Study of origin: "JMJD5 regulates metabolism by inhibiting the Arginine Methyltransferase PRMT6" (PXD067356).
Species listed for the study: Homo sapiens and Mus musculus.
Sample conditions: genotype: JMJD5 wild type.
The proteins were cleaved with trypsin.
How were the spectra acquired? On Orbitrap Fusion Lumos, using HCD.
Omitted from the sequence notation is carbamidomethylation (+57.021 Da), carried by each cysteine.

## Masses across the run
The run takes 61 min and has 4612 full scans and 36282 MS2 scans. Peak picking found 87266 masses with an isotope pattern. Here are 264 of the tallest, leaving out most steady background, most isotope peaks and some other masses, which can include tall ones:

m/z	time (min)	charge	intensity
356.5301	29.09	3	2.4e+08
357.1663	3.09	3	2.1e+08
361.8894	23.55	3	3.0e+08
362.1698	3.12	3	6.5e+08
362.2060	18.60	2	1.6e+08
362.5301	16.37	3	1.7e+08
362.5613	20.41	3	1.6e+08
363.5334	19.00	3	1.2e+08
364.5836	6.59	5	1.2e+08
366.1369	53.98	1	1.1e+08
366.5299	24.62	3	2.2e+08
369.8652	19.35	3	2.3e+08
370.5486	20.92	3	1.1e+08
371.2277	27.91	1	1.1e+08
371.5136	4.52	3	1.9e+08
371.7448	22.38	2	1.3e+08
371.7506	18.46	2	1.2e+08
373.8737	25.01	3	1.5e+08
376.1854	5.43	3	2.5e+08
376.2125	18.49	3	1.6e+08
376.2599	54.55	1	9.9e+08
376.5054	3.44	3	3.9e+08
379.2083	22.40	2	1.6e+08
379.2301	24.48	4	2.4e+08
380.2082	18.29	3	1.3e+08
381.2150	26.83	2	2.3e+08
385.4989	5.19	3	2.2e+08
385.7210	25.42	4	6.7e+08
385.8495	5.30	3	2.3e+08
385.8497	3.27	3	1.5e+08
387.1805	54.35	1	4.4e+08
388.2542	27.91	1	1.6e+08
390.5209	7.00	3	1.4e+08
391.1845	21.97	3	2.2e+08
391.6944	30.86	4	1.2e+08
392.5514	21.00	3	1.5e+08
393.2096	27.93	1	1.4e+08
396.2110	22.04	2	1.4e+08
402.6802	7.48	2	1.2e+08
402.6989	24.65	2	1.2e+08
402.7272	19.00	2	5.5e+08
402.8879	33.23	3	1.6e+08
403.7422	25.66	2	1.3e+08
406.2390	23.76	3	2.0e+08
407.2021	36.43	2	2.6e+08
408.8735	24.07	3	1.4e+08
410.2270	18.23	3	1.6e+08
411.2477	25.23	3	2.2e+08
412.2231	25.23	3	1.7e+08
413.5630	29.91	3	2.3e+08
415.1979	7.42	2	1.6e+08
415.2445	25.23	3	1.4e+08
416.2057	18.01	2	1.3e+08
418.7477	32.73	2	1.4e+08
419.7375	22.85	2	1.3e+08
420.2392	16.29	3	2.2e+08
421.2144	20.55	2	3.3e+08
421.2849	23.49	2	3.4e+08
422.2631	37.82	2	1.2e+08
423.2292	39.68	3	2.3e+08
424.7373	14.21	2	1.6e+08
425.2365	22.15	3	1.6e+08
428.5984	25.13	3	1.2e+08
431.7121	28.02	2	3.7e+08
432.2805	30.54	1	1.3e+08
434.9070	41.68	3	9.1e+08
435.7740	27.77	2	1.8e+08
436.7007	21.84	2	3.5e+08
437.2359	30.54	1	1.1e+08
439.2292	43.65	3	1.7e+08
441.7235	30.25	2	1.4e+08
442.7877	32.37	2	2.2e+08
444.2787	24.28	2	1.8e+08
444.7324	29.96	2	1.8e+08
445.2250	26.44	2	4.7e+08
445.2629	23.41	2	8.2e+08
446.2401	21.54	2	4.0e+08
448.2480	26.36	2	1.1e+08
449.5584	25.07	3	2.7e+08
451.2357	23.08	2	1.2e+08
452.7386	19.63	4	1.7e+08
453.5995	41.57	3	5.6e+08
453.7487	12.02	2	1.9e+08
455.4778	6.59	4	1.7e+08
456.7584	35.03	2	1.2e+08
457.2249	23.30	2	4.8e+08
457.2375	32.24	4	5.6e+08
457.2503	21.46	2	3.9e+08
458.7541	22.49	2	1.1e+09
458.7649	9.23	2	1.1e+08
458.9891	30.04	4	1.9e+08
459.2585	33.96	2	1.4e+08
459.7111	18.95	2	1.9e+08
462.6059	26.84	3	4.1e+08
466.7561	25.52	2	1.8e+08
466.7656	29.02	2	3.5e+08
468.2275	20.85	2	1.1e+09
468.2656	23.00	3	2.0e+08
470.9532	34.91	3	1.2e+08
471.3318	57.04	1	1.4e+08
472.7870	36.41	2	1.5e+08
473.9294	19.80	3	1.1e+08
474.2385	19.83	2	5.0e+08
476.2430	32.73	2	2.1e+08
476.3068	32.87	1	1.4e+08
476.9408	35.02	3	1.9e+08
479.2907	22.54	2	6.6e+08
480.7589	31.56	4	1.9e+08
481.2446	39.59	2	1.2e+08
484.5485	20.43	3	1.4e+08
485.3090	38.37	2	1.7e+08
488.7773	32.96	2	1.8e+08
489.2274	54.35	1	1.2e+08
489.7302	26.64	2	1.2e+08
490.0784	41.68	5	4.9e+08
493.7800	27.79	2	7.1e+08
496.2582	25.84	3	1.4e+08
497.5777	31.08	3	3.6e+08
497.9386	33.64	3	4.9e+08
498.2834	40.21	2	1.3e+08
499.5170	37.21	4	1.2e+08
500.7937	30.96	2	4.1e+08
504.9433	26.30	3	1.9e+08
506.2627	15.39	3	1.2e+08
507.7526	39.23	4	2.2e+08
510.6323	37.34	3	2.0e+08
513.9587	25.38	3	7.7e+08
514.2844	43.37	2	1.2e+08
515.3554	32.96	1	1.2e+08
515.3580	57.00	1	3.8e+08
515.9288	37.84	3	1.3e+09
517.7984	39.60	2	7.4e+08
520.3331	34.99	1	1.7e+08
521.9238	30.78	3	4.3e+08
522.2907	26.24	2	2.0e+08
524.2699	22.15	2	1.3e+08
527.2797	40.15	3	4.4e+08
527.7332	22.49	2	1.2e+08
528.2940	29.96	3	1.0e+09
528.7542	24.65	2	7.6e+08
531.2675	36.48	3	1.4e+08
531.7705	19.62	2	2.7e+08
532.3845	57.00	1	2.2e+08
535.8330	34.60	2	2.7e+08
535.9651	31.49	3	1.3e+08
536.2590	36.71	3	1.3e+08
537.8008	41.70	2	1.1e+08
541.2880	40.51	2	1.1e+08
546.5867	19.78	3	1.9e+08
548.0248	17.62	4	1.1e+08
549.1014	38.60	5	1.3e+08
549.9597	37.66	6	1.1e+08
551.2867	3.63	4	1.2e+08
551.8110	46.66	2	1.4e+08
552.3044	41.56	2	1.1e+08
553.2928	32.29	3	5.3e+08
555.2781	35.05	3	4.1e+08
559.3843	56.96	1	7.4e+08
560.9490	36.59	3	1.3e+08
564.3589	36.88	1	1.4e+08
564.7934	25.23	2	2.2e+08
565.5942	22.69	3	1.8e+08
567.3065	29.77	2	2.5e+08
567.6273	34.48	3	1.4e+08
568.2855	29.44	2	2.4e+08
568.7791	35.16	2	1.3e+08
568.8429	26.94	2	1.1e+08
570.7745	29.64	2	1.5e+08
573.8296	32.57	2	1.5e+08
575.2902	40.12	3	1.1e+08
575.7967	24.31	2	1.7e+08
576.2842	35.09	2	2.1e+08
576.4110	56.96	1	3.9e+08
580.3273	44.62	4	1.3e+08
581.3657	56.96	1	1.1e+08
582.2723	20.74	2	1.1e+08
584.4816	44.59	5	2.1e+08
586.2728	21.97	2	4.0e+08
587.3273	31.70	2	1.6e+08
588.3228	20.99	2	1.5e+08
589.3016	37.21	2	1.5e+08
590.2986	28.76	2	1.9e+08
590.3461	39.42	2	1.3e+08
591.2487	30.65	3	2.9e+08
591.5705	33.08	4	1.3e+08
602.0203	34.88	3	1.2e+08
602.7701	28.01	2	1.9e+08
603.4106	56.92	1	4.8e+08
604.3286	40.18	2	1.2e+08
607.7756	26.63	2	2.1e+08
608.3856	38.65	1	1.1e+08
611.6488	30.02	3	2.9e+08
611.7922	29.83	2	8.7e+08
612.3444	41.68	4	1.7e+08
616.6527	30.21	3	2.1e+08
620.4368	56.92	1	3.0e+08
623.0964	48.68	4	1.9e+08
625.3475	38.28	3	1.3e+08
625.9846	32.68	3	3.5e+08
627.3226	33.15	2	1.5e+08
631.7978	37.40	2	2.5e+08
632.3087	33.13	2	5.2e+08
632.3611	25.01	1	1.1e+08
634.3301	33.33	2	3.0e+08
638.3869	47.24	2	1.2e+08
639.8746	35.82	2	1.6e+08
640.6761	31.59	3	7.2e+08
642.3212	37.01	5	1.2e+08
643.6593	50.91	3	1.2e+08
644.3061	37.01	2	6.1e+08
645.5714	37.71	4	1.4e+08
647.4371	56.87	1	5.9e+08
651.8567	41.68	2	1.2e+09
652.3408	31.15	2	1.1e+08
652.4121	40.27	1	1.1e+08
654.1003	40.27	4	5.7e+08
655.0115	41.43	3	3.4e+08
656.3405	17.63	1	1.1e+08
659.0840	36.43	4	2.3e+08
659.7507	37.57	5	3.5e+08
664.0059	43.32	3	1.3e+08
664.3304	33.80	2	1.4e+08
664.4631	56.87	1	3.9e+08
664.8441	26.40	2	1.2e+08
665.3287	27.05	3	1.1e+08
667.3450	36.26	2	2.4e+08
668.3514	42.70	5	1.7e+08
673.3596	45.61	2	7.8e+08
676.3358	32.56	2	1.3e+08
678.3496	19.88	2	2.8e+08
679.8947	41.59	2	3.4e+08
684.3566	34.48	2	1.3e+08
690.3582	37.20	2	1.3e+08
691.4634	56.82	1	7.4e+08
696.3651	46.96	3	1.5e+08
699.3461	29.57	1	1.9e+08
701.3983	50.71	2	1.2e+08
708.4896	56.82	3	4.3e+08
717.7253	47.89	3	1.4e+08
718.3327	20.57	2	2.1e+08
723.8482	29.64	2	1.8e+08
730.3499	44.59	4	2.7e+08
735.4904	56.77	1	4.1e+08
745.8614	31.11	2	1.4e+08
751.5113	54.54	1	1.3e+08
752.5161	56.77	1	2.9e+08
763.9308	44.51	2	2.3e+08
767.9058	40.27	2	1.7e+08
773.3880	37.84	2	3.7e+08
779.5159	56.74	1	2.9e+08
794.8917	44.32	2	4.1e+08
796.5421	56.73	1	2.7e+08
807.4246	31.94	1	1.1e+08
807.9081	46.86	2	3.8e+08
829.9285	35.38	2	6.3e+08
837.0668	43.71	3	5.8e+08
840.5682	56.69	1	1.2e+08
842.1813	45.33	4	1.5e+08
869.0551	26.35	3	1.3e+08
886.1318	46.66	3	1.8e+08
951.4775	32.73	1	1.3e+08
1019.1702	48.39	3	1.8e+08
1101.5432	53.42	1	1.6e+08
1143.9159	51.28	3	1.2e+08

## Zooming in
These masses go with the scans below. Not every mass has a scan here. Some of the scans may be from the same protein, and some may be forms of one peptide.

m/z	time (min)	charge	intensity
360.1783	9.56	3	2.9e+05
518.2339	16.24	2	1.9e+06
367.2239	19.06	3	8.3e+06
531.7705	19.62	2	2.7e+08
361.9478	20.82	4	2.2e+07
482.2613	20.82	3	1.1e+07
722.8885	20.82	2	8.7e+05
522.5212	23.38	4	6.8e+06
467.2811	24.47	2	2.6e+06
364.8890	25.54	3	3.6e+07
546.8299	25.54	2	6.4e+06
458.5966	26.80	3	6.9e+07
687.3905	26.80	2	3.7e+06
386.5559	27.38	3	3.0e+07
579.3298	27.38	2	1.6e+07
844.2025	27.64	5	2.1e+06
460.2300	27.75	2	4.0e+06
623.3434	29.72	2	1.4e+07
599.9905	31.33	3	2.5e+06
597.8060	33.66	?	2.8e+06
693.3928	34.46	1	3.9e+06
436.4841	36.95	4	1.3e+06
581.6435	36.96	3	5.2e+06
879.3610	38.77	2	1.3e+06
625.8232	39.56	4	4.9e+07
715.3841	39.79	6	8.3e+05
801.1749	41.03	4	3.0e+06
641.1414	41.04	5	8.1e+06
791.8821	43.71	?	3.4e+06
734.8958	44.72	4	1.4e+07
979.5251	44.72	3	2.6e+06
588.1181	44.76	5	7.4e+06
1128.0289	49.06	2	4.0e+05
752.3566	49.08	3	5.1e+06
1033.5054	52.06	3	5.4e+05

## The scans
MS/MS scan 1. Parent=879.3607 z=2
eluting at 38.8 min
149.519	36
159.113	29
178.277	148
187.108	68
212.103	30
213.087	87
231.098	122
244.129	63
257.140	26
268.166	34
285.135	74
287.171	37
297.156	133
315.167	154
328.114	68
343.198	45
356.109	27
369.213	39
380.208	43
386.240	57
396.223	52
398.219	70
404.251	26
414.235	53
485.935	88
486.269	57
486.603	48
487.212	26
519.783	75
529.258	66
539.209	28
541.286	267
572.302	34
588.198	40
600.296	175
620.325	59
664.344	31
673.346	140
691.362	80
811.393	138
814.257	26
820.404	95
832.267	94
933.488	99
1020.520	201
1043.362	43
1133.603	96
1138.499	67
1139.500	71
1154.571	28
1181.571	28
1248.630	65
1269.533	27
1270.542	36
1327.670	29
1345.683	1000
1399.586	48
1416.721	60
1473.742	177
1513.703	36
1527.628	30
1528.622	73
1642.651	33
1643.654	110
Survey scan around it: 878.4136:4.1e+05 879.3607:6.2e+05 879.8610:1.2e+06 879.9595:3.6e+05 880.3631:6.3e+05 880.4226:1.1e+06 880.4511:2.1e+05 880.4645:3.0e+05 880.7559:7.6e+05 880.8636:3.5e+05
Peak labels: y2 = 231.098, b2 = 285.135, b3 = 398.219, b4 = 529.258, b5 = 600.296, b7 = 811.393, b10 = 1138.499, b11 = 1269.533, b13 = 1527.628, b14 = 1642.651, y2-18 = 213.087, y7-18 = 832.267, y9-18 = 1043.362, b3-18 = 380.208, a2 = 257.140, a5 = 572.302, internal PDD = 328.114, internal PNPDD = 539.209, internal PDDME = 588.198, b10 isotope = 1139.500, b11 isotope = 1270.542
Sequence: HFIMAPNPDDMEEDP
Chance of being right: 0.99
Apparently also in the isolation window: VSVGAPDLSLEASEGSIK, 2+, precursor 879.96. Ions: b2 = 187.108, b4 = 343.198, y4 = 404.251, b5 = 414.235, y6 = 620.325, y7 = 691.362, y8 = 820.404, y9 = 933.488, y10 = 1020.520, y11 = 1133.603, y12 = 1248.630, y13 = 1345.683, y14 = 1416.721, y15 = 1473.742

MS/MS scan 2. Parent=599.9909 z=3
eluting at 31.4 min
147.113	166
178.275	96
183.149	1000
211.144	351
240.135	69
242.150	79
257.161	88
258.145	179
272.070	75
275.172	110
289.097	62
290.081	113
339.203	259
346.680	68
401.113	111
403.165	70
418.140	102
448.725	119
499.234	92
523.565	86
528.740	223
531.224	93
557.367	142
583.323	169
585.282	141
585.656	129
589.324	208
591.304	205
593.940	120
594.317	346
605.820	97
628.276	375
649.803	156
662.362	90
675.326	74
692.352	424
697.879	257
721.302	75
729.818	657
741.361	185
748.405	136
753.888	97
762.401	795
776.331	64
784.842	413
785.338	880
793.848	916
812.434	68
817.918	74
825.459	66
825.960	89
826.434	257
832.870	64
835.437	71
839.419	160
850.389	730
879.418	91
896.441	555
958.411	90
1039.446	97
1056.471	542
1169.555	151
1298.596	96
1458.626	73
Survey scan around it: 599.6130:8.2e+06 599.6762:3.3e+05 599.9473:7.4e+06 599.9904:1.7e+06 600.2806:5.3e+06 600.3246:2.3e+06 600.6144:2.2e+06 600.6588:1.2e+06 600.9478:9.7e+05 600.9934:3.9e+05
Peak labels: none
Sequence: unidentified

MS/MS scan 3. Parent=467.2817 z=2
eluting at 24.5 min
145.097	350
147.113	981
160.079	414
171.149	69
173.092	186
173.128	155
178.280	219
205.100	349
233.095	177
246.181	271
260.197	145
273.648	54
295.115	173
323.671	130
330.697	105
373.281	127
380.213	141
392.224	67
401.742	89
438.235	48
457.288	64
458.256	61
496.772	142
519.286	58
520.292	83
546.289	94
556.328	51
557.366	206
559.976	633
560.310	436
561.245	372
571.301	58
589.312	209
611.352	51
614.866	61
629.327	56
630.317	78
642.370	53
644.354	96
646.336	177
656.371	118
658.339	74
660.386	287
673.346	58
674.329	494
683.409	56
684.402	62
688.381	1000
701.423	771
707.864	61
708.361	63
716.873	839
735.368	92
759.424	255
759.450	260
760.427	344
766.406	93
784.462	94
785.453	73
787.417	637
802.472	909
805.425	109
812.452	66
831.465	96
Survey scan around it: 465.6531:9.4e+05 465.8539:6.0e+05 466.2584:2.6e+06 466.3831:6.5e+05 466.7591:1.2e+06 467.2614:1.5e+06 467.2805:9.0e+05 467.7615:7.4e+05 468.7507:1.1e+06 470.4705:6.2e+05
Peak labels: y1 = 147.113, y2 = 246.181, b5 = 589.312, b6 = 688.381, y5-17 = 560.310, b5-18 = 571.301, a2 = 173.128, a6 = 660.386
Sequence: SLRMTVVK
Chance of being right: 0.90

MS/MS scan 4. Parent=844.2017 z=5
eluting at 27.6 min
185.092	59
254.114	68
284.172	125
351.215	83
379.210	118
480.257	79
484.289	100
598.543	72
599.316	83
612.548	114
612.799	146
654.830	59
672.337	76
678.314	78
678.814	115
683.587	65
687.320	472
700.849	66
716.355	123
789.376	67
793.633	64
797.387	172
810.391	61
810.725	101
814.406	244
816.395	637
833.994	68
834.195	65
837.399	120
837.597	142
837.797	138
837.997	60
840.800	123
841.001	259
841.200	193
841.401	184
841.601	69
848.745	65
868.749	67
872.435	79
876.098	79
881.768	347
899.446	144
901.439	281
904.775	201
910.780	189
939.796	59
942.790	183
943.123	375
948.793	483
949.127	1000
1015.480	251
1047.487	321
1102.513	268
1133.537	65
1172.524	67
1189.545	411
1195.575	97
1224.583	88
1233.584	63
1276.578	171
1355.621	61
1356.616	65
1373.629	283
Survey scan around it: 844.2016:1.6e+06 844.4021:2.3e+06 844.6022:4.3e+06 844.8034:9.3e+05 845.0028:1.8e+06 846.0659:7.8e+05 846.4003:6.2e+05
Peak labels: y2 = 284.172, y4 = 484.289, y5 = 599.316, y7 = 814.406, y8 = 901.439, y9 = 1015.480, y10 = 1102.513, y11 = 1189.545, y12 = 1276.578, y13 = 1373.629, y13^2+ = 687.320, y16^2+ = 837.399, b4 = 379.210, b5 = 480.257, b10 = 1047.487, b13^2+ = 716.355, b22^2+ = 1195.575, b22^3+ = 797.387, b23^3+ = 816.395, b24^3+ = 848.745, b25^3+ = 881.768, b26^3+ = 910.780, b27^3+ = 948.793, y11-17 = 1172.524, y13-18 = 1355.621, y13-17 = 1356.616, y13-18^2+ = 678.314, b16-17^2+ = 899.446, a4 = 351.215, precursor-17^5+ = 840.800, internal PS = 185.092, y13-18^2+ isotope = 678.814, precursor-17^5+ isotope = 841.001, precursor-17^5+ 2nd isotope = 841.200, precursor-17^5+ 3rd isotope = 841.401, b27^3+ isotope = 949.127
Sequence: GALHTVSHEDIRDIRNSTGSQDGPVSNPSSSNSSQDSLHK
Chance of being right: 0.90

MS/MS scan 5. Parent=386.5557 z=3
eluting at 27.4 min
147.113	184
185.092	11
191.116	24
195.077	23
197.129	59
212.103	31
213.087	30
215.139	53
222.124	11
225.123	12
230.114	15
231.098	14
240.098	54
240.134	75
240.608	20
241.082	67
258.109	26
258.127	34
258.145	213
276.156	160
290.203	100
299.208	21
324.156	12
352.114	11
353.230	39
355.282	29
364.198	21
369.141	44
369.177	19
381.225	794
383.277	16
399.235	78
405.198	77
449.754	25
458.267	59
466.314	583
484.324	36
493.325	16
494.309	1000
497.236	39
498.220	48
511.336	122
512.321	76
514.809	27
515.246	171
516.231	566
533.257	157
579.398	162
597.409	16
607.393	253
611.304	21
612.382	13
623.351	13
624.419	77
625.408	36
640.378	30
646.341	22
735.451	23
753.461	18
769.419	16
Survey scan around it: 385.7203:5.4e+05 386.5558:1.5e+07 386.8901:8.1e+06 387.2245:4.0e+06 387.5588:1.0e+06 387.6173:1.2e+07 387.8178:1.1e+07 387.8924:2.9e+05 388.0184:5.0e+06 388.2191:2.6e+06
Peak labels: y1 = 147.113, y2 = 276.156, y3 = 405.198, y4 = 533.257, y5 = 646.341, y7^2+ = 458.267, y8^2+ = 514.809, b3 = 399.235, b4 = 512.321, b5 = 625.408, b6 = 753.461, y2-18 = 258.145, y4-18 = 515.246, y4-17 = 516.231, y4-18^2+ = 258.127, y7-17^2+ = 449.754, b2-18 = 225.123, b3-18 = 381.225, b3-18^2+ = 191.116, b4-18 = 494.309, b5-18 = 607.393, b6-18 = 735.451, a2 = 215.139, a4 = 484.324, a5 = 597.409, internal QE-28 = 230.114, internal QE-18 = 240.098, internal QE = 258.109, internal IRL = 383.277, internal RLIQ = 511.336
Sequence: EIRLIQEEK
Chance of being right: 0.99

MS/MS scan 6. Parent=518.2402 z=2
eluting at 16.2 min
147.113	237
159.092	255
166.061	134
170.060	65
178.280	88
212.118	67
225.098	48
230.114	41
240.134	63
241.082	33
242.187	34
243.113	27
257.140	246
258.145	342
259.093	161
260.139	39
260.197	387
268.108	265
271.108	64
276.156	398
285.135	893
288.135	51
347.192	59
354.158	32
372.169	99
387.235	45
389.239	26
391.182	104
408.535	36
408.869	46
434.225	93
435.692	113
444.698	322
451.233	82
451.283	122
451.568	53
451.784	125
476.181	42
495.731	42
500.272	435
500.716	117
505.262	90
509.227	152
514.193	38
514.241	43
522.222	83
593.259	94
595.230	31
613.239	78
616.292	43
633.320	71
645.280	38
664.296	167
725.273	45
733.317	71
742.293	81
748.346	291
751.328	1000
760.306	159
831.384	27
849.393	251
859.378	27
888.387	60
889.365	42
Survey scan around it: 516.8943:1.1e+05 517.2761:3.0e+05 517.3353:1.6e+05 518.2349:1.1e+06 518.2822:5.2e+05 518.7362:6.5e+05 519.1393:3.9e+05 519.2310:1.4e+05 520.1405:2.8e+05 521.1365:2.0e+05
Peak labels: y1 = 147.113, y2 = 276.156, y3 = 347.192, y4 = 434.225, y5 = 505.262, y6 = 633.320, y7 = 748.346, y8 = 849.393, b2 = 288.135, b8 = 889.365, y2-18 = 258.145, y6-17 = 616.292, y8-18 = 831.384, b4-17 = 514.193, a2 = 260.139, internal ASA = 230.114, W immonium = 159.092
Sequence: WTDQASAEK
Chance of being right: 0.99
Apparently also in the isolation window: FHSAAMDEK, 2+, precursor 518.23. Ions: b2 = 285.135, b3 = 372.169, y3 = 391.182, b5 = 514.241, y4 = 522.222, y5 = 593.259, b6 = 645.280, y6 = 664.296, y7 = 751.328, b7 = 760.306, y8 = 888.387

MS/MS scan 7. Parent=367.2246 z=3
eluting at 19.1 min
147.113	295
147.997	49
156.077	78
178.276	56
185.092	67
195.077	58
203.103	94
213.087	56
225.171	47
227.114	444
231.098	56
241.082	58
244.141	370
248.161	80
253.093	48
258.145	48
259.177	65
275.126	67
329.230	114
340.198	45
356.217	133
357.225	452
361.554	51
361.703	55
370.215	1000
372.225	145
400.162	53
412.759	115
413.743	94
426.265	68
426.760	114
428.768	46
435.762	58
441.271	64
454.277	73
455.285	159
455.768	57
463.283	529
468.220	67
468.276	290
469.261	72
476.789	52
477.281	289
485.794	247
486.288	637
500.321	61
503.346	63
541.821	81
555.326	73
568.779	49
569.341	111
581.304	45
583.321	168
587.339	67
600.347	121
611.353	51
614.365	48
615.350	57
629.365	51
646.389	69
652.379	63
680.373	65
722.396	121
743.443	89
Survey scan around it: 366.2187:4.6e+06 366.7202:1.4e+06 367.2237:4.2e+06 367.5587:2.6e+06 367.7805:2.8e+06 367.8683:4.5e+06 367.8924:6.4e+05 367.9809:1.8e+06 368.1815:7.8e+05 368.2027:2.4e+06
Peak labels: y1 = 147.113, y2 = 248.161, y4^2+ = 259.177, y5 = 646.389, y6 = 743.443, y6^2+ = 372.225, y7^2+ = 428.768, b2 = 244.141, b3 = 357.225, b4 = 454.277, b5 = 583.321, b6^2+ = 370.215, b7^2+ = 426.760, b8^2+ = 477.281, y4-17 = 500.321, y5-17 = 629.365, b2-17 = 227.114, b3-17 = 340.198, b6-17 = 722.396, b6-17^2+ = 361.703, b8-18^2+ = 468.276, a3 = 329.230, a5 = 555.326, precursor-17^3+ = 361.554
Sequence: SRLPERITK
Chance of being right: 0.99

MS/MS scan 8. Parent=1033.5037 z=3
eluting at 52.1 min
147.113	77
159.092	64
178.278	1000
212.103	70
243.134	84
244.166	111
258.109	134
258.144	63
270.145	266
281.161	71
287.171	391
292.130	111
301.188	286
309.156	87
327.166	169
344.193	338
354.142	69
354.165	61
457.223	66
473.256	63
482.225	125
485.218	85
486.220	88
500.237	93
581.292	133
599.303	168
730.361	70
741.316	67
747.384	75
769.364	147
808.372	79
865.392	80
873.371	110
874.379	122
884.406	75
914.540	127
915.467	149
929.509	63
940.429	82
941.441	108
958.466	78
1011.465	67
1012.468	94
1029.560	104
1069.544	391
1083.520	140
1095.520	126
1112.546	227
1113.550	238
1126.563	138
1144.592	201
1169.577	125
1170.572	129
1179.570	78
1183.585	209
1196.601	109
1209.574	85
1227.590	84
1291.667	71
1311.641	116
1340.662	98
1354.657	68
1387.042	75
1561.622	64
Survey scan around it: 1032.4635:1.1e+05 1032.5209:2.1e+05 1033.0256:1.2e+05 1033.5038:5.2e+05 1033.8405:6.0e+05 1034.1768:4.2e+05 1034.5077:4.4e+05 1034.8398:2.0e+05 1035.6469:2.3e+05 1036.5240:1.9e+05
Peak labels: none
Sequence: none found

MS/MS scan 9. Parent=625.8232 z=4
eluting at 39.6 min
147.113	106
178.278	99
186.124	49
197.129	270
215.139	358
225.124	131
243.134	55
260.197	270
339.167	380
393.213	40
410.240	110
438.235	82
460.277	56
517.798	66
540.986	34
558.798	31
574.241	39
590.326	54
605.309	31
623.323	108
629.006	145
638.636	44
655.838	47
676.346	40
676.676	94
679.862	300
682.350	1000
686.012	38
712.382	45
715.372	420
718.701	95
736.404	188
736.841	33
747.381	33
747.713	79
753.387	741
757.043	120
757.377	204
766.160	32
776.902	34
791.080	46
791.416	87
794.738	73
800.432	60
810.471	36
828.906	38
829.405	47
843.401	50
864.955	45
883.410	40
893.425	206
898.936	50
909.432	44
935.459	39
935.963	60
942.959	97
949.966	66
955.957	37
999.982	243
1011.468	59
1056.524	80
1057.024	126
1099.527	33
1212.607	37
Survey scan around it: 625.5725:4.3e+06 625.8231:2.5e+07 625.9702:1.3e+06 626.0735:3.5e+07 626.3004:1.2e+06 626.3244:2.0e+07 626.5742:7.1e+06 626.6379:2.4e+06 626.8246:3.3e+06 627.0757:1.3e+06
Peak labels: y1 = 147.113, y2 = 260.197, y4 = 460.277, y9^2+ = 558.798, y10^2+ = 623.323, y11^2+ = 679.862, y12^2+ = 736.404, y13^2+ = 800.432, y14^2+ = 864.955, y15^3+ = 629.006, y16^3+ = 682.350, y17^3+ = 715.372, y18^3+ = 753.387, y19^3+ = 791.080, b2 = 243.134, b17^2+ = 1056.524, b2-18 = 225.124, b3-18 = 339.167, b4-18 = 438.235, b7-18 = 883.410, b8-18 = 1011.468, b15-17^2+ = 955.957, a2 = 215.139, internal CREQ = 574.241, y19^3+ isotope = 791.416, b17^2+ isotope = 1057.024
Sequence: ELNVCREQLLEREEEIAELK
Chance of being right: 0.99

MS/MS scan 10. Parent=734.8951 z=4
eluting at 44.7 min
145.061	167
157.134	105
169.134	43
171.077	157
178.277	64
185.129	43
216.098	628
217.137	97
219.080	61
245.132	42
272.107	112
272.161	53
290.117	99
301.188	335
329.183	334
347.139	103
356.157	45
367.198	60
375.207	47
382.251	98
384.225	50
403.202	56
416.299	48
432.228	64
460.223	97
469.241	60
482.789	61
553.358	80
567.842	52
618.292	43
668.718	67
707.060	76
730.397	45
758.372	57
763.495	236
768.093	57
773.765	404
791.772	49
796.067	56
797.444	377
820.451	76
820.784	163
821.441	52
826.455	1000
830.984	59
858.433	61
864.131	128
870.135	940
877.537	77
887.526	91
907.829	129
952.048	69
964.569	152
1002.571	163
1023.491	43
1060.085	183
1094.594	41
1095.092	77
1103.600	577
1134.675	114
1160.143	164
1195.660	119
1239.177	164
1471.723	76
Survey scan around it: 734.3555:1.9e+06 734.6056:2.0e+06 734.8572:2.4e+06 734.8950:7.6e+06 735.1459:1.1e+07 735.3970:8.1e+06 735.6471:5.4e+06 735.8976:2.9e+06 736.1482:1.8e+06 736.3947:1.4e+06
Peak labels: y3 = 416.299, y4 = 553.358, y6 = 763.495, y6^2+ = 382.251, y7 = 877.537, y8 = 964.569, y8^2+ = 482.789, y10 = 1134.675, y10^2+ = 567.842, y14^2+ = 830.984, y15^2+ = 887.526, y16^2+ = 952.048, y17^2+ = 1002.571, y17^3+ = 668.718, y18^2+ = 1060.085, y18^3+ = 707.060, y19^2+ = 1103.600, y20^2+ = 1160.143, y20^3+ = 773.765, y21^2+ = 1195.660, y21^3+ = 797.444, y22^2+ = 1239.177, y22^3+ = 826.455, y23^3+ = 870.135, y24^3+ = 907.829, b2 = 145.061, b3 = 216.098, b4 = 329.183, b5 = 460.223, b7 = 618.292, y19-18^2+ = 1094.594, y19-17^2+ = 1095.092, a4 = 301.188, a5 = 432.228, precursor-18^4+ = 730.397, internal AI-28 = 157.134, internal AI = 185.129, internal IM-28 = 217.137, internal MS = 219.080, internal IM = 245.132, internal MSA-18 = 272.107, internal SAL = 272.161, internal MSA = 290.117, internal AIMS = 403.202
Sequence: SGAIMSALSDTEIQREIGISNPLHRLK
Chance of being right: 0.99

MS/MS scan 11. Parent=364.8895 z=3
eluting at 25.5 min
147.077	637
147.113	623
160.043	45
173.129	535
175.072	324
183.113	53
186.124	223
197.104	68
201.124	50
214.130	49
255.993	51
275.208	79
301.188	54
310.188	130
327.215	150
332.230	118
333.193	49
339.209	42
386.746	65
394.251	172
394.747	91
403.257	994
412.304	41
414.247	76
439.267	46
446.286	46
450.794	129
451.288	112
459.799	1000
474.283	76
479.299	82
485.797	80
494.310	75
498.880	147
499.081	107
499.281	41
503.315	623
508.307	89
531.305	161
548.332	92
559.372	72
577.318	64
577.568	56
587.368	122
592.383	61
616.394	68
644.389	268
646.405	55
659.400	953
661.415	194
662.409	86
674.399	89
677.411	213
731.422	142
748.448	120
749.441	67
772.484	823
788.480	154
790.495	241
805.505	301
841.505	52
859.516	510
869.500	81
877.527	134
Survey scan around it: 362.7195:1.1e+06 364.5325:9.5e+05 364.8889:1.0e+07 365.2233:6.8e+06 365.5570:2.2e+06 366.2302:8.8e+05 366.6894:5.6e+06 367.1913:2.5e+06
Peak labels: y1 = 147.113, y2 = 275.208, y3 = 332.230, y4 = 479.299, y5 = 592.383, y7 = 805.505, y7^2+ = 403.257, y8^2+ = 459.799, y9^2+ = 503.315, b2 = 175.072, y7-17 = 788.480, y7-17^2+ = 394.747, y8-17^2+ = 451.288, y9-18^2+ = 494.310, a2 = 147.077, internal SI-28 = 173.129, internal SI-18 = 183.113, internal GK = 186.124, internal SI = 201.124, internal GR = 214.130, internal IGR = 327.215, internal FGK = 333.193, internal SIGR = 414.247, internal GRLF = 474.283
Sequence: SSIGRLFGKK
Chance of being right: 0.99

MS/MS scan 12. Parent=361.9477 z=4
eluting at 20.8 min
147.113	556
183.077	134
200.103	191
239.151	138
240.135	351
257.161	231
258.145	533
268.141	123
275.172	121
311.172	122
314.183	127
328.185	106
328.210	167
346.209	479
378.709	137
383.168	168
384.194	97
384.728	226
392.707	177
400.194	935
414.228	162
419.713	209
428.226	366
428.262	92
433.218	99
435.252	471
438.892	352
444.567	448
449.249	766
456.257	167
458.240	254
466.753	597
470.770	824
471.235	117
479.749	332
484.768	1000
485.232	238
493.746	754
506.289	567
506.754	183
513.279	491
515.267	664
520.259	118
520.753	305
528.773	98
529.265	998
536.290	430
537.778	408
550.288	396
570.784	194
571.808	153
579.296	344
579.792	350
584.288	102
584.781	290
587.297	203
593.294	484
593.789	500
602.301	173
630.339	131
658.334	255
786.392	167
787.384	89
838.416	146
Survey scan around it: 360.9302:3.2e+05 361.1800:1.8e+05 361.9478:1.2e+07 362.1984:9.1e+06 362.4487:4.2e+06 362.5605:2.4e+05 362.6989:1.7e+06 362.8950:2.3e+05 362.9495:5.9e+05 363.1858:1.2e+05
Peak labels: y1 = 147.113, y2 = 275.172, y3 = 346.209, y8^2+ = 466.753, y11^3+ = 444.567, b4 = 513.279, b6^2+ = 384.728, b7^2+ = 449.249, b8^2+ = 484.768, b9^2+ = 550.288, y2-18 = 257.161, y2-17 = 258.145, y8-17^2+ = 458.240, y9-18^2+ = 515.267, internal QRD = 400.194, internal VREA = 456.257
Sequence: LQRDVREAMAQK
Chance of being right: 0.99

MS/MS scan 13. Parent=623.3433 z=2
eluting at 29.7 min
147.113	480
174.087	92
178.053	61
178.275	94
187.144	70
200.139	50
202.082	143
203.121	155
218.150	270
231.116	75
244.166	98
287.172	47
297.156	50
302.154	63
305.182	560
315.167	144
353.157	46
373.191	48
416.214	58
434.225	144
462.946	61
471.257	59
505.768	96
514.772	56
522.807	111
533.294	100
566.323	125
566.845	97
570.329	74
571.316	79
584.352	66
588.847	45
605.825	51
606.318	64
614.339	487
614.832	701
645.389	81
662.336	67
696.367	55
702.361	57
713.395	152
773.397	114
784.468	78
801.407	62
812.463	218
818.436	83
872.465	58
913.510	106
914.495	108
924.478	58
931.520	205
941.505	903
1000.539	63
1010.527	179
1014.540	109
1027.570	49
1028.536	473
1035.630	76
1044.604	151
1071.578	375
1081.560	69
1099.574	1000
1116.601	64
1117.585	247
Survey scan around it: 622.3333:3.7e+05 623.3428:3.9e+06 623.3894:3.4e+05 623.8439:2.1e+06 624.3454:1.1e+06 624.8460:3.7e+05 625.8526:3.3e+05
Peak labels: y1 = 147.113, y2 = 218.150, y3 = 305.182, y4 = 434.225, y5 = 533.294, y6 = 662.336, y7 = 818.436, y8 = 931.520, y9 = 1044.604, y9^2+ = 522.807, y10^2+ = 566.323, b2 = 202.082, b3 = 315.167, b5 = 584.352, b6 = 713.395, b7 = 812.463, b8 = 941.505, b8^2+ = 471.257, b9 = 1028.536, b9^2+ = 514.772, b10 = 1099.574, y2-18 = 200.139, y4-18 = 416.214, y7-17 = 801.407, y8-18 = 913.510, y8-17 = 914.495, y9-17 = 1027.570, b3-18 = 297.156, b6-17 = 696.367, b8-17 = 924.478, b9-18 = 1010.527, b9-18^2+ = 505.768, b10-18 = 1081.560, a2 = 174.087, a3 = 287.172, a7 = 784.468, a9 = 1000.539, a10 = 1071.578, precursor-18^2+ = 614.339, precursor-17^2+ = 614.832
Sequence: NSLLREVESAK
Chance of being right: 0.99

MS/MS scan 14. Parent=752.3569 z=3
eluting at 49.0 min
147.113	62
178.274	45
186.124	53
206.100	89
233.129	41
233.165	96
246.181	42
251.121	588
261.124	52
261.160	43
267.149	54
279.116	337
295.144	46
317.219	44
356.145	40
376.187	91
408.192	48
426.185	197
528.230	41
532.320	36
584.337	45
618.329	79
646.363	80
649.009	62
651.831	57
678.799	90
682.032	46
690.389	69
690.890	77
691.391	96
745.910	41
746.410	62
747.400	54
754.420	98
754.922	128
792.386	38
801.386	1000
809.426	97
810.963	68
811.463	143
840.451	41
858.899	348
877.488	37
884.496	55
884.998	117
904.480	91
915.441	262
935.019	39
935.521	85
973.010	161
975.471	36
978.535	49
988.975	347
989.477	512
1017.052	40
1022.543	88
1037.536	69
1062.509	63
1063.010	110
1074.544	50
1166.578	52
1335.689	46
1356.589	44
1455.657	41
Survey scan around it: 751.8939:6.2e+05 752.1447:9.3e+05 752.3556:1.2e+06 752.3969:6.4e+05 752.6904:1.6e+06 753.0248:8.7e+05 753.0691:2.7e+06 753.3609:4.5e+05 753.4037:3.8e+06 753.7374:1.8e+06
Peak labels: y1 = 147.113, y2 = 246.181, y3 = 317.219, y8 = 975.471, y9 = 1074.544, y11^2+ = 651.831, y14^2+ = 801.386, y15^2+ = 858.899, y16^2+ = 915.441, y17^2+ = 988.975, y18^2+ = 1062.509, b2 = 279.116, b3 = 426.185, y14-18^2+ = 792.386, a2 = 251.121, internal FL-28 = 233.165, internal FL = 261.160, internal FF-28 = 267.149, internal FF = 295.144, internal FLD = 376.187, internal PSDLD = 528.230, y17^2+ isotope = 989.477, y18^2+ isotope = 1063.010
Sequence: MFFLDPSDLDVERDEEAVK
Chance of being right: 0.99
Apparently also in the isolation window: NVVHQLSVTLEDLYNGATRK, 3+, precursor 753.07. Ions: y5 = 532.320, y6 = 646.363, b6 = 691.391, y7 = 809.426, b8 = 877.488, b9 = 978.535, y9 = 1037.536, y10 = 1166.578, b12 = 1335.689

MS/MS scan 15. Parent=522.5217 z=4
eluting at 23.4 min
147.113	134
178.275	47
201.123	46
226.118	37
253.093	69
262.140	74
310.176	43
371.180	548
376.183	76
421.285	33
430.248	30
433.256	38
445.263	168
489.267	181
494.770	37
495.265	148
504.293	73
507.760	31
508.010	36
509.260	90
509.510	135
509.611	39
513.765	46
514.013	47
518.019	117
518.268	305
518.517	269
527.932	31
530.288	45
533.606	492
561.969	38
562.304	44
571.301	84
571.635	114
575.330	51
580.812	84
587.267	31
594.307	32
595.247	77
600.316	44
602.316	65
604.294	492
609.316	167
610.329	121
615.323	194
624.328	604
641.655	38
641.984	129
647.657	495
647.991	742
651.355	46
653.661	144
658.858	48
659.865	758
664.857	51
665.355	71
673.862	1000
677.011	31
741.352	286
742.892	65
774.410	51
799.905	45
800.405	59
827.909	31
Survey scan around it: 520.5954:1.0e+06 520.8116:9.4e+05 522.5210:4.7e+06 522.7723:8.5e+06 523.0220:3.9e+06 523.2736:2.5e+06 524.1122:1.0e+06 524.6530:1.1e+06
Peak labels: y1 = 147.113, y2 = 262.140, y3 = 376.183, y4 = 489.267, y5 = 604.294, y6 = 741.352, y6^2+ = 371.180, y15^2+ = 827.909, b3 = 433.256, b4 = 504.293, b5 = 575.330, b7^2+ = 430.248, b8^2+ = 494.770, b9^2+ = 530.288, b10^2+ = 580.812, b11^2+ = 624.328, b12^2+ = 673.862, b13^3+ = 495.265, b14^2+ = 799.905, b14^3+ = 533.606, b15^3+ = 571.301, b16^3+ = 609.316, b17^3+ = 647.657, y5-17 = 587.267, b11-18^2+ = 615.323, b12-18^2+ = 664.857, b12-17^2+ = 665.355, precursor-18^4+ = 518.019, precursor-17^4+ = 518.268, internal HD = 253.093, precursor-17^4+ isotope = 518.517, b15^3+ isotope = 571.635, b17^3+ isotope = 647.991, b14^2+ isotope = 800.405
Sequence: RYLAAQREATSVHDLNDK
Chance of being right: 0.99

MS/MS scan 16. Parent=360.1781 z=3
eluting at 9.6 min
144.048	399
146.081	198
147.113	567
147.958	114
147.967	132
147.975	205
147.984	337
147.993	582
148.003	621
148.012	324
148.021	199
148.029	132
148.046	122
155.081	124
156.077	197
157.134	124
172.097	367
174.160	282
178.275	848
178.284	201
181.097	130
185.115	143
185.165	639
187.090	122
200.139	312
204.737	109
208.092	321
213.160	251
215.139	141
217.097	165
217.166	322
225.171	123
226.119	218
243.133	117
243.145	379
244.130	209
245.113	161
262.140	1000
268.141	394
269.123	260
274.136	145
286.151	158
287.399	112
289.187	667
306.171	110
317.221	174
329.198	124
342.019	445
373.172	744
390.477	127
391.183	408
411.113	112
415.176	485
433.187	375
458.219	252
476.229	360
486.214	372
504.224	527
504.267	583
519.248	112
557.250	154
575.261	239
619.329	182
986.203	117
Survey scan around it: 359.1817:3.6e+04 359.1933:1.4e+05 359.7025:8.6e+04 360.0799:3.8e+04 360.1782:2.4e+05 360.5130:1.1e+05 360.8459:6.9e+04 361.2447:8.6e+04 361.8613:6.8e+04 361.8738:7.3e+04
Peak labels: y1 = 147.113, y2 = 262.140, y3 = 391.183, y4 = 504.267, b2 = 286.151, b3 = 433.187, b3^2+ = 217.097, b4 = 504.224, b5 = 575.261, y2-18 = 244.130, y2-17 = 245.113, y3-18 = 373.172, y3-18^2+ = 187.090, b2-18 = 268.141, b2-17 = 269.123, b3-18 = 415.176, b3-18^2+ = 208.092, b4-18 = 486.214, b5-18 = 557.250, a4 = 476.229
Sequence: ERM[Oxidation]AALEDK
Chance of being right: 0.99

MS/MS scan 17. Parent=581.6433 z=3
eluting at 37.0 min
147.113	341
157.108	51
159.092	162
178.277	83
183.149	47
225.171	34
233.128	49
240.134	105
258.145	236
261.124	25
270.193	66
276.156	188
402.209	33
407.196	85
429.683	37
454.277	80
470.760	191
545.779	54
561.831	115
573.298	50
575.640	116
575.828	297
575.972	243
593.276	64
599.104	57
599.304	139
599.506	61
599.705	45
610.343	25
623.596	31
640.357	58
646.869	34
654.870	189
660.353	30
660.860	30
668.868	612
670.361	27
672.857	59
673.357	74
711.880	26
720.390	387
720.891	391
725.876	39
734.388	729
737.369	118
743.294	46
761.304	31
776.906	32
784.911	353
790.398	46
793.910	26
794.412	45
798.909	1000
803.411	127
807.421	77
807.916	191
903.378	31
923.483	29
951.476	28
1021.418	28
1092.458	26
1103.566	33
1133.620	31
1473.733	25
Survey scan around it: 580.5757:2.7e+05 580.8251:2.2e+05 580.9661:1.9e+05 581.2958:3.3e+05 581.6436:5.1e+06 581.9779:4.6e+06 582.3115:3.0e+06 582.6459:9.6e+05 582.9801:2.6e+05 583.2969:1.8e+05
Peak labels: y1 = 147.113, y2 = 276.156, y3 = 407.196, y4 = 593.276, y6 = 803.411, y6^2+ = 402.209, y9 = 1103.566, y12 = 1473.733, y12^2+ = 737.369, y13^2+ = 793.910, b2 = 270.193, b4 = 454.277, b5 = 640.357, b8^2+ = 470.760, b10^2+ = 575.828, b11^2+ = 668.868, b12^2+ = 734.388, b13^2+ = 798.909, y2-18 = 258.145, y13-18^2+ = 784.911, b8-17 = 923.483, b10-17 = 1133.620, b11-17^2+ = 660.353, b12-17^2+ = 725.876, b13-17^2+ = 790.398, precursor-18^3+ = 575.640, precursor-17^3+ = 575.972, W immonium = 159.092, b11-17^2+ isotope = 660.860, y13^2+ isotope = 794.412
Sequence: RIPSWSGRPIWMEK
Chance of being right: 0.99

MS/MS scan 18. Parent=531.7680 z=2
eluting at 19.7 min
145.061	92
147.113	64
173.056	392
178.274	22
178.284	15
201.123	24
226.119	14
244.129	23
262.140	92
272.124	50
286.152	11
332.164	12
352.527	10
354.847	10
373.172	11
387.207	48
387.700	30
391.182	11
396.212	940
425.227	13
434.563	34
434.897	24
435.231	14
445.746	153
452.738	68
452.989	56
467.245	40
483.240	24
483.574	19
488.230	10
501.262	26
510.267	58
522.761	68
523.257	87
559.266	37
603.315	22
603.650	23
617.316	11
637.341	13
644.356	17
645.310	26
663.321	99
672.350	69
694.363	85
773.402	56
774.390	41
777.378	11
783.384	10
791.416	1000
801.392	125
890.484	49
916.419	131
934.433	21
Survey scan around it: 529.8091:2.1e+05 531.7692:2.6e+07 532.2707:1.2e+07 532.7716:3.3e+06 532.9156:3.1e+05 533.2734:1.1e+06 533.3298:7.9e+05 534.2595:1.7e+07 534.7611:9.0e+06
Against scan 16, the neutral mass is about 15.99 Da lighter. The peaks in common include that scan's b2, y1, y2 and y3. Shifted by that mass: scan 16's b4 to 488.230, b5 to 559.266.
Peak labels: y1 = 147.113, y2 = 262.140, y3 = 391.182, y7 = 777.378, y8^2+ = 467.245, b2 = 286.152, b4 = 488.230, b5 = 559.266, b6 = 672.350, b7 = 801.392, b8 = 916.419, y2-18 = 244.129, y3-18 = 373.172, b7-18 = 783.384, a6 = 644.356, a7 = 773.402, precursor-18^2+ = 522.761, precursor-17^2+ = 523.257
Sequence: ERMAALEDK
Chance of being right: 0.99

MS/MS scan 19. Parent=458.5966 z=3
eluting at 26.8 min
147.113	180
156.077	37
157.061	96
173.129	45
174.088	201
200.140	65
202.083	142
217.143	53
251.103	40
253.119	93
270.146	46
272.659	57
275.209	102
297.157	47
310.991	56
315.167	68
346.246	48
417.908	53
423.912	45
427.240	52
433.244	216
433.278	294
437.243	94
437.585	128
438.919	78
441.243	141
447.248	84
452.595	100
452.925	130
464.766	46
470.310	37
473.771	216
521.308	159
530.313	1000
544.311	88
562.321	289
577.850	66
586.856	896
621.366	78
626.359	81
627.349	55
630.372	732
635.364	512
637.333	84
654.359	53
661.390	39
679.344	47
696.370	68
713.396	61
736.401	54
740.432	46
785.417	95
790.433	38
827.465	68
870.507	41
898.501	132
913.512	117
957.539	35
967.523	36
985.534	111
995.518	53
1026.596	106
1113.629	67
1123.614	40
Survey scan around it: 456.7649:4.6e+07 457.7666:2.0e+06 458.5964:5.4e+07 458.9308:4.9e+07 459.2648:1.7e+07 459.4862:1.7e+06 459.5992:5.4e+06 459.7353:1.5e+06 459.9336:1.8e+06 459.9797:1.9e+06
Compared with scan 13, the neutral mass is about 128.10 Da heavier. The peaks in common include that scan's b2, b3, b6 and y1. Shifted by that mass: scan 13's y2 to 346.246 (y3 here), y3 to 433.278 (y4 here), y4 to 562.321 (y5 here), y5 to 661.390 (y6 here), y6 to 790.433 (y7 here).
Peak labels: y1 = 147.113, y2 = 275.209, y3 = 346.246, y4 = 433.278, y4^2+ = 217.143, y5 = 562.321, y6 = 661.390, y7 = 790.433, y8^2+ = 473.771, y9^2+ = 530.313, y10^2+ = 586.856, y11^2+ = 630.372, b2 = 202.083, b3 = 315.167, b6 = 713.396, y5-18 = 544.311, y5-18^2+ = 272.659, y8-18^2+ = 464.766, y9-18^2+ = 521.308, y10-18^2+ = 577.850, y11-18^2+ = 621.366, b3-18 = 297.157, b6-17 = 696.370, a2 = 174.088, precursor-18^3+ = 452.595, precursor-17^3+ = 452.925, internal AK = 200.140, internal SLLR = 470.310
Sequence: NSLLREVESAKK
Chance of being right: 0.99

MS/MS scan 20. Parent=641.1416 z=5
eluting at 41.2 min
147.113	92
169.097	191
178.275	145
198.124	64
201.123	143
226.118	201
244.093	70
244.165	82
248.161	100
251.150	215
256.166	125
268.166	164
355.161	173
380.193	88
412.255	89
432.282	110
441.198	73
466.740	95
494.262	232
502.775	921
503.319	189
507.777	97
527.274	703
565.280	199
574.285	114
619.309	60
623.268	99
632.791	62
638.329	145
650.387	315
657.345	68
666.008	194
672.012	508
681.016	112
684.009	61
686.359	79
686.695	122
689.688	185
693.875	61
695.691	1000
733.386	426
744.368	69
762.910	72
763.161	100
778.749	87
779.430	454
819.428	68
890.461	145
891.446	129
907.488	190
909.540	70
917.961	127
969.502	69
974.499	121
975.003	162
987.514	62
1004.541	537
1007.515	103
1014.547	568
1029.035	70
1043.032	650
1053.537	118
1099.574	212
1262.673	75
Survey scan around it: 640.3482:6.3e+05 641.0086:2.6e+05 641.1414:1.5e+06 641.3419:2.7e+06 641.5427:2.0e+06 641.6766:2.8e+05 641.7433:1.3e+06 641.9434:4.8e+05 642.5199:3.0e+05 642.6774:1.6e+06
Peak labels: y1 = 147.113, y2 = 248.161, y4 = 432.282, y5 = 503.319, y6 = 650.387, y7 = 779.430, y8 = 907.488, y9 = 1004.541, y9^2+ = 502.775, b2 = 251.150, b3 = 380.193, b16^3+ = 638.329, b17^2+ = 1007.515, b17^3+ = 672.012, b18^2+ = 1043.032, b18^3+ = 695.691, b19^2+ = 1099.574, b19^3+ = 733.386, y8-17 = 890.461, y9-17 = 987.514, y9-17^2+ = 494.262, internal PQ-28 = 198.124, internal SL = 201.123, internal PQ = 226.118, internal AAL = 256.166, internal PQE = 355.161
Sequence: LHEVGHERDSLQRQLNTALPQEFAALTK
Chance of being right: 0.90

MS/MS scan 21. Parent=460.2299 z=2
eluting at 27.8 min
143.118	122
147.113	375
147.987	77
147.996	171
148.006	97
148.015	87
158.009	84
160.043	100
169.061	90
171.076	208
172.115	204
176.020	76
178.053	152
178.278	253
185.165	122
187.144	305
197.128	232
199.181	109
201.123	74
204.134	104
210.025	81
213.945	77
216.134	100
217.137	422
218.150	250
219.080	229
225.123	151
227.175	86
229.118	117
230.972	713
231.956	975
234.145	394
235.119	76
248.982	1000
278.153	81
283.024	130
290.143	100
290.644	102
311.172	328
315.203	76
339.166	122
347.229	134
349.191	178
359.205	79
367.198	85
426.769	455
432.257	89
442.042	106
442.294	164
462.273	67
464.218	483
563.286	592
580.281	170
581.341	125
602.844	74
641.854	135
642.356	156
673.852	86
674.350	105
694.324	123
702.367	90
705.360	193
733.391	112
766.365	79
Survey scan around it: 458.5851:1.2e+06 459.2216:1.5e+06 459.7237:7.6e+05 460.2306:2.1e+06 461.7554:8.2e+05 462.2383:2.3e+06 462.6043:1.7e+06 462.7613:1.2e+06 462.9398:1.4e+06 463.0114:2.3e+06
Peak labels: y1 = 147.113, y2 = 218.150, y3 = 349.191, y4 = 464.218, y5 = 563.286, y7 = 733.391, y7^2+ = 367.198, y2-17 = 201.123, b2-18 = 169.061, b4-18 = 339.166
Sequence: EGGLVDMAK
Chance of being right: 0.90

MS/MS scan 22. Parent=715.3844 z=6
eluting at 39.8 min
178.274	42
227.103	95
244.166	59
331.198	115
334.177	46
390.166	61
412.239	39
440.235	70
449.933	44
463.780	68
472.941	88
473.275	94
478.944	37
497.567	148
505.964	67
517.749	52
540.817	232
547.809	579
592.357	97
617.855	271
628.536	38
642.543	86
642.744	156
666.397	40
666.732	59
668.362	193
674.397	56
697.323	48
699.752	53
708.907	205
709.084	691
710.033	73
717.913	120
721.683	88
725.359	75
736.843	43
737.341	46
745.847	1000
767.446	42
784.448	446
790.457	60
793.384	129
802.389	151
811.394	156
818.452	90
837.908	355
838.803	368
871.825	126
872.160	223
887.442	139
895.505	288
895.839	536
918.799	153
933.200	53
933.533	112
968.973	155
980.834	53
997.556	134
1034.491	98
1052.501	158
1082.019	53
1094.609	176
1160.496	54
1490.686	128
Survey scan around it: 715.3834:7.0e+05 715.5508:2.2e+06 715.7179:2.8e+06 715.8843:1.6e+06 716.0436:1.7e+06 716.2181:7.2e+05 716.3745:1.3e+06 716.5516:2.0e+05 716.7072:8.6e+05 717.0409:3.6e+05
Peak labels: y3 = 331.198, y6 = 725.359, y12^2+ = 697.323, y13 = 1490.686, y13^2+ = 745.847, y13^3+ = 497.567, y14^2+ = 802.389, y15^2+ = 837.908, y16^2+ = 887.442, y17^2+ = 968.973, y19^2+ = 1082.019, y19^3+ = 721.683, y24^3+ = 918.799, y26^3+ = 980.834, b8^2+ = 463.780, b10^2+ = 540.817, b12^2+ = 617.855, b12^3+ = 412.239, b13^2+ = 674.397, b13^3+ = 449.933, b14^2+ = 717.913, b14^3+ = 478.944, b15^2+ = 767.446, b19^3+ = 666.397, b20^3+ = 709.084, b22^3+ = 784.448, b23^3+ = 838.803, b24^3+ = 871.825, b25^3+ = 895.505, b26^3+ = 933.200, y13-18^2+ = 736.843, y13-17^2+ = 737.341, y14-18^2+ = 793.384, b14-18^2+ = 708.907, internal PE = 227.103, internal YVA = 334.177, internal PEY = 390.166, internal PRPLQ = 592.357, b19^3+ isotope = 666.732, b24^3+ isotope = 872.160, b25^3+ isotope = 895.839, b26^3+ isotope = 933.533
Sequence: RRLSNVSLPGPGLSVPRPLQPEYVALPSEESHVHQEPSK
Chance of being right: 0.90

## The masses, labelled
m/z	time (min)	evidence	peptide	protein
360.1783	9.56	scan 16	ERM[Oxidation]AALEDK	PPFIA1
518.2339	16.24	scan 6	WTDQASAEK	BOD1L1
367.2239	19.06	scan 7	SRLPERITK	PRKD3
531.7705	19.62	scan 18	ERMAALEDK	PPFIA1
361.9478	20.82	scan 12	LQRDVREAMAQK	PPFIA1
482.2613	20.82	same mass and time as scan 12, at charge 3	LQRDVREAMAQK	PPFIA1
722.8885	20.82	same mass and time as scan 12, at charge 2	LQRDVREAMAQK	PPFIA1
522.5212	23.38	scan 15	RYLAAQREATSVHDLNDK	PPFIA1
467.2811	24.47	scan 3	SLRMTVVK	PPFIA1 (or a close relative)
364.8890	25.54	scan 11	SSIGRLFGKK	PPFIA1 (or a close relative)
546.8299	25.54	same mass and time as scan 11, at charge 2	SSIGRLFGKK	PPFIA1 (or a close relative)
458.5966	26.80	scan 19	NSLLREVESAKK	PPFIA1
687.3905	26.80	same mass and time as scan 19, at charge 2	NSLLREVESAKK	PPFIA1
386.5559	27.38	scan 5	EIRLIQEEK	PPFIA1 (or a close relative)
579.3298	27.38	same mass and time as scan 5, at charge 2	EIRLIQEEK	PPFIA1 (or a close relative)
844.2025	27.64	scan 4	GALHTVSHEDIRDIRNSTGSQDGPVSNPSSSNSSQDSLHK	PPFIA1
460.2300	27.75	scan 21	EGGLVDMAK	BOD1L1
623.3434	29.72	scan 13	NSLLREVESAK	PPFIA1
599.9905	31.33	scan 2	unassigned	-
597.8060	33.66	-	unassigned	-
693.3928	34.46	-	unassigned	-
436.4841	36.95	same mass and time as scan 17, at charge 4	RIPSWSGRPIWMEK	PRKD3
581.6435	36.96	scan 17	RIPSWSGRPIWMEK	PRKD3
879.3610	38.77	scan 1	HFIMAPNPDDMEEDP	PRKD3
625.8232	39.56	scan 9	ELNVCREQLLEREEEIAELK	PPFIA1
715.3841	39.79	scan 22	RRLSNVSLPGPGLSVPRPLQPEYVALPSEESHVHQEPSK	PRKD3
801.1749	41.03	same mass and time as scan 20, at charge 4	LHEVGHERDSLQRQLNTALPQEFAALTK	PPFIA1
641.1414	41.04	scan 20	LHEVGHERDSLQRQLNTALPQEFAALTK	PPFIA1
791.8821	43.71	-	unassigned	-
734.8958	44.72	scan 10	SGAIMSALSDTEIQREIGISNPLHRLK	PPFIA1 (or a close relative)
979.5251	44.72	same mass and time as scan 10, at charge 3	SGAIMSALSDTEIQREIGISNPLHRLK	PPFIA1 (or a close relative)
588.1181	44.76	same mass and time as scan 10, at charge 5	SGAIMSALSDTEIQREIGISNPLHRLK	PPFIA1 (or a close relative)
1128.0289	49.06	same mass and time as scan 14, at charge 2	MFFLDPSDLDVERDEEAVK	PRKD3
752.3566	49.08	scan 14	MFFLDPSDLDVERDEEAVK	PRKD3
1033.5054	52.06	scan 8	unassigned	-

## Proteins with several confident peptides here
- Scans 1, 7, 14, 17 and 22: 5 peptides of Serine/threonine-protein kinase D3 (PRKD3, O94806). These scans cover residues 210-262, 370-388, 669-677 and 876-890 of its 890 residues.
- Scans 3, 4, 5, 9, 10, 11, 12, 13, 15, 16, 18, 19 and 20: 12 peptides of Liprin-alpha-1 (PPFIA1, Q13136). These scans cover residues 68-115, 138-145, 304-315, 328-345, 468-488, 642-650, 757-796, 805-814 and 907-933 of its 1202 residues. 4 of the peptides could also come from a close relative.
- Scans 6 and 21: 2 peptides of Biorientation of chromosomes in cell division protein 1-like 1 (BOD1L1, Q8NFC6). These scans cover residues 1403-1411 and 2613-2621 of its 3051 residues.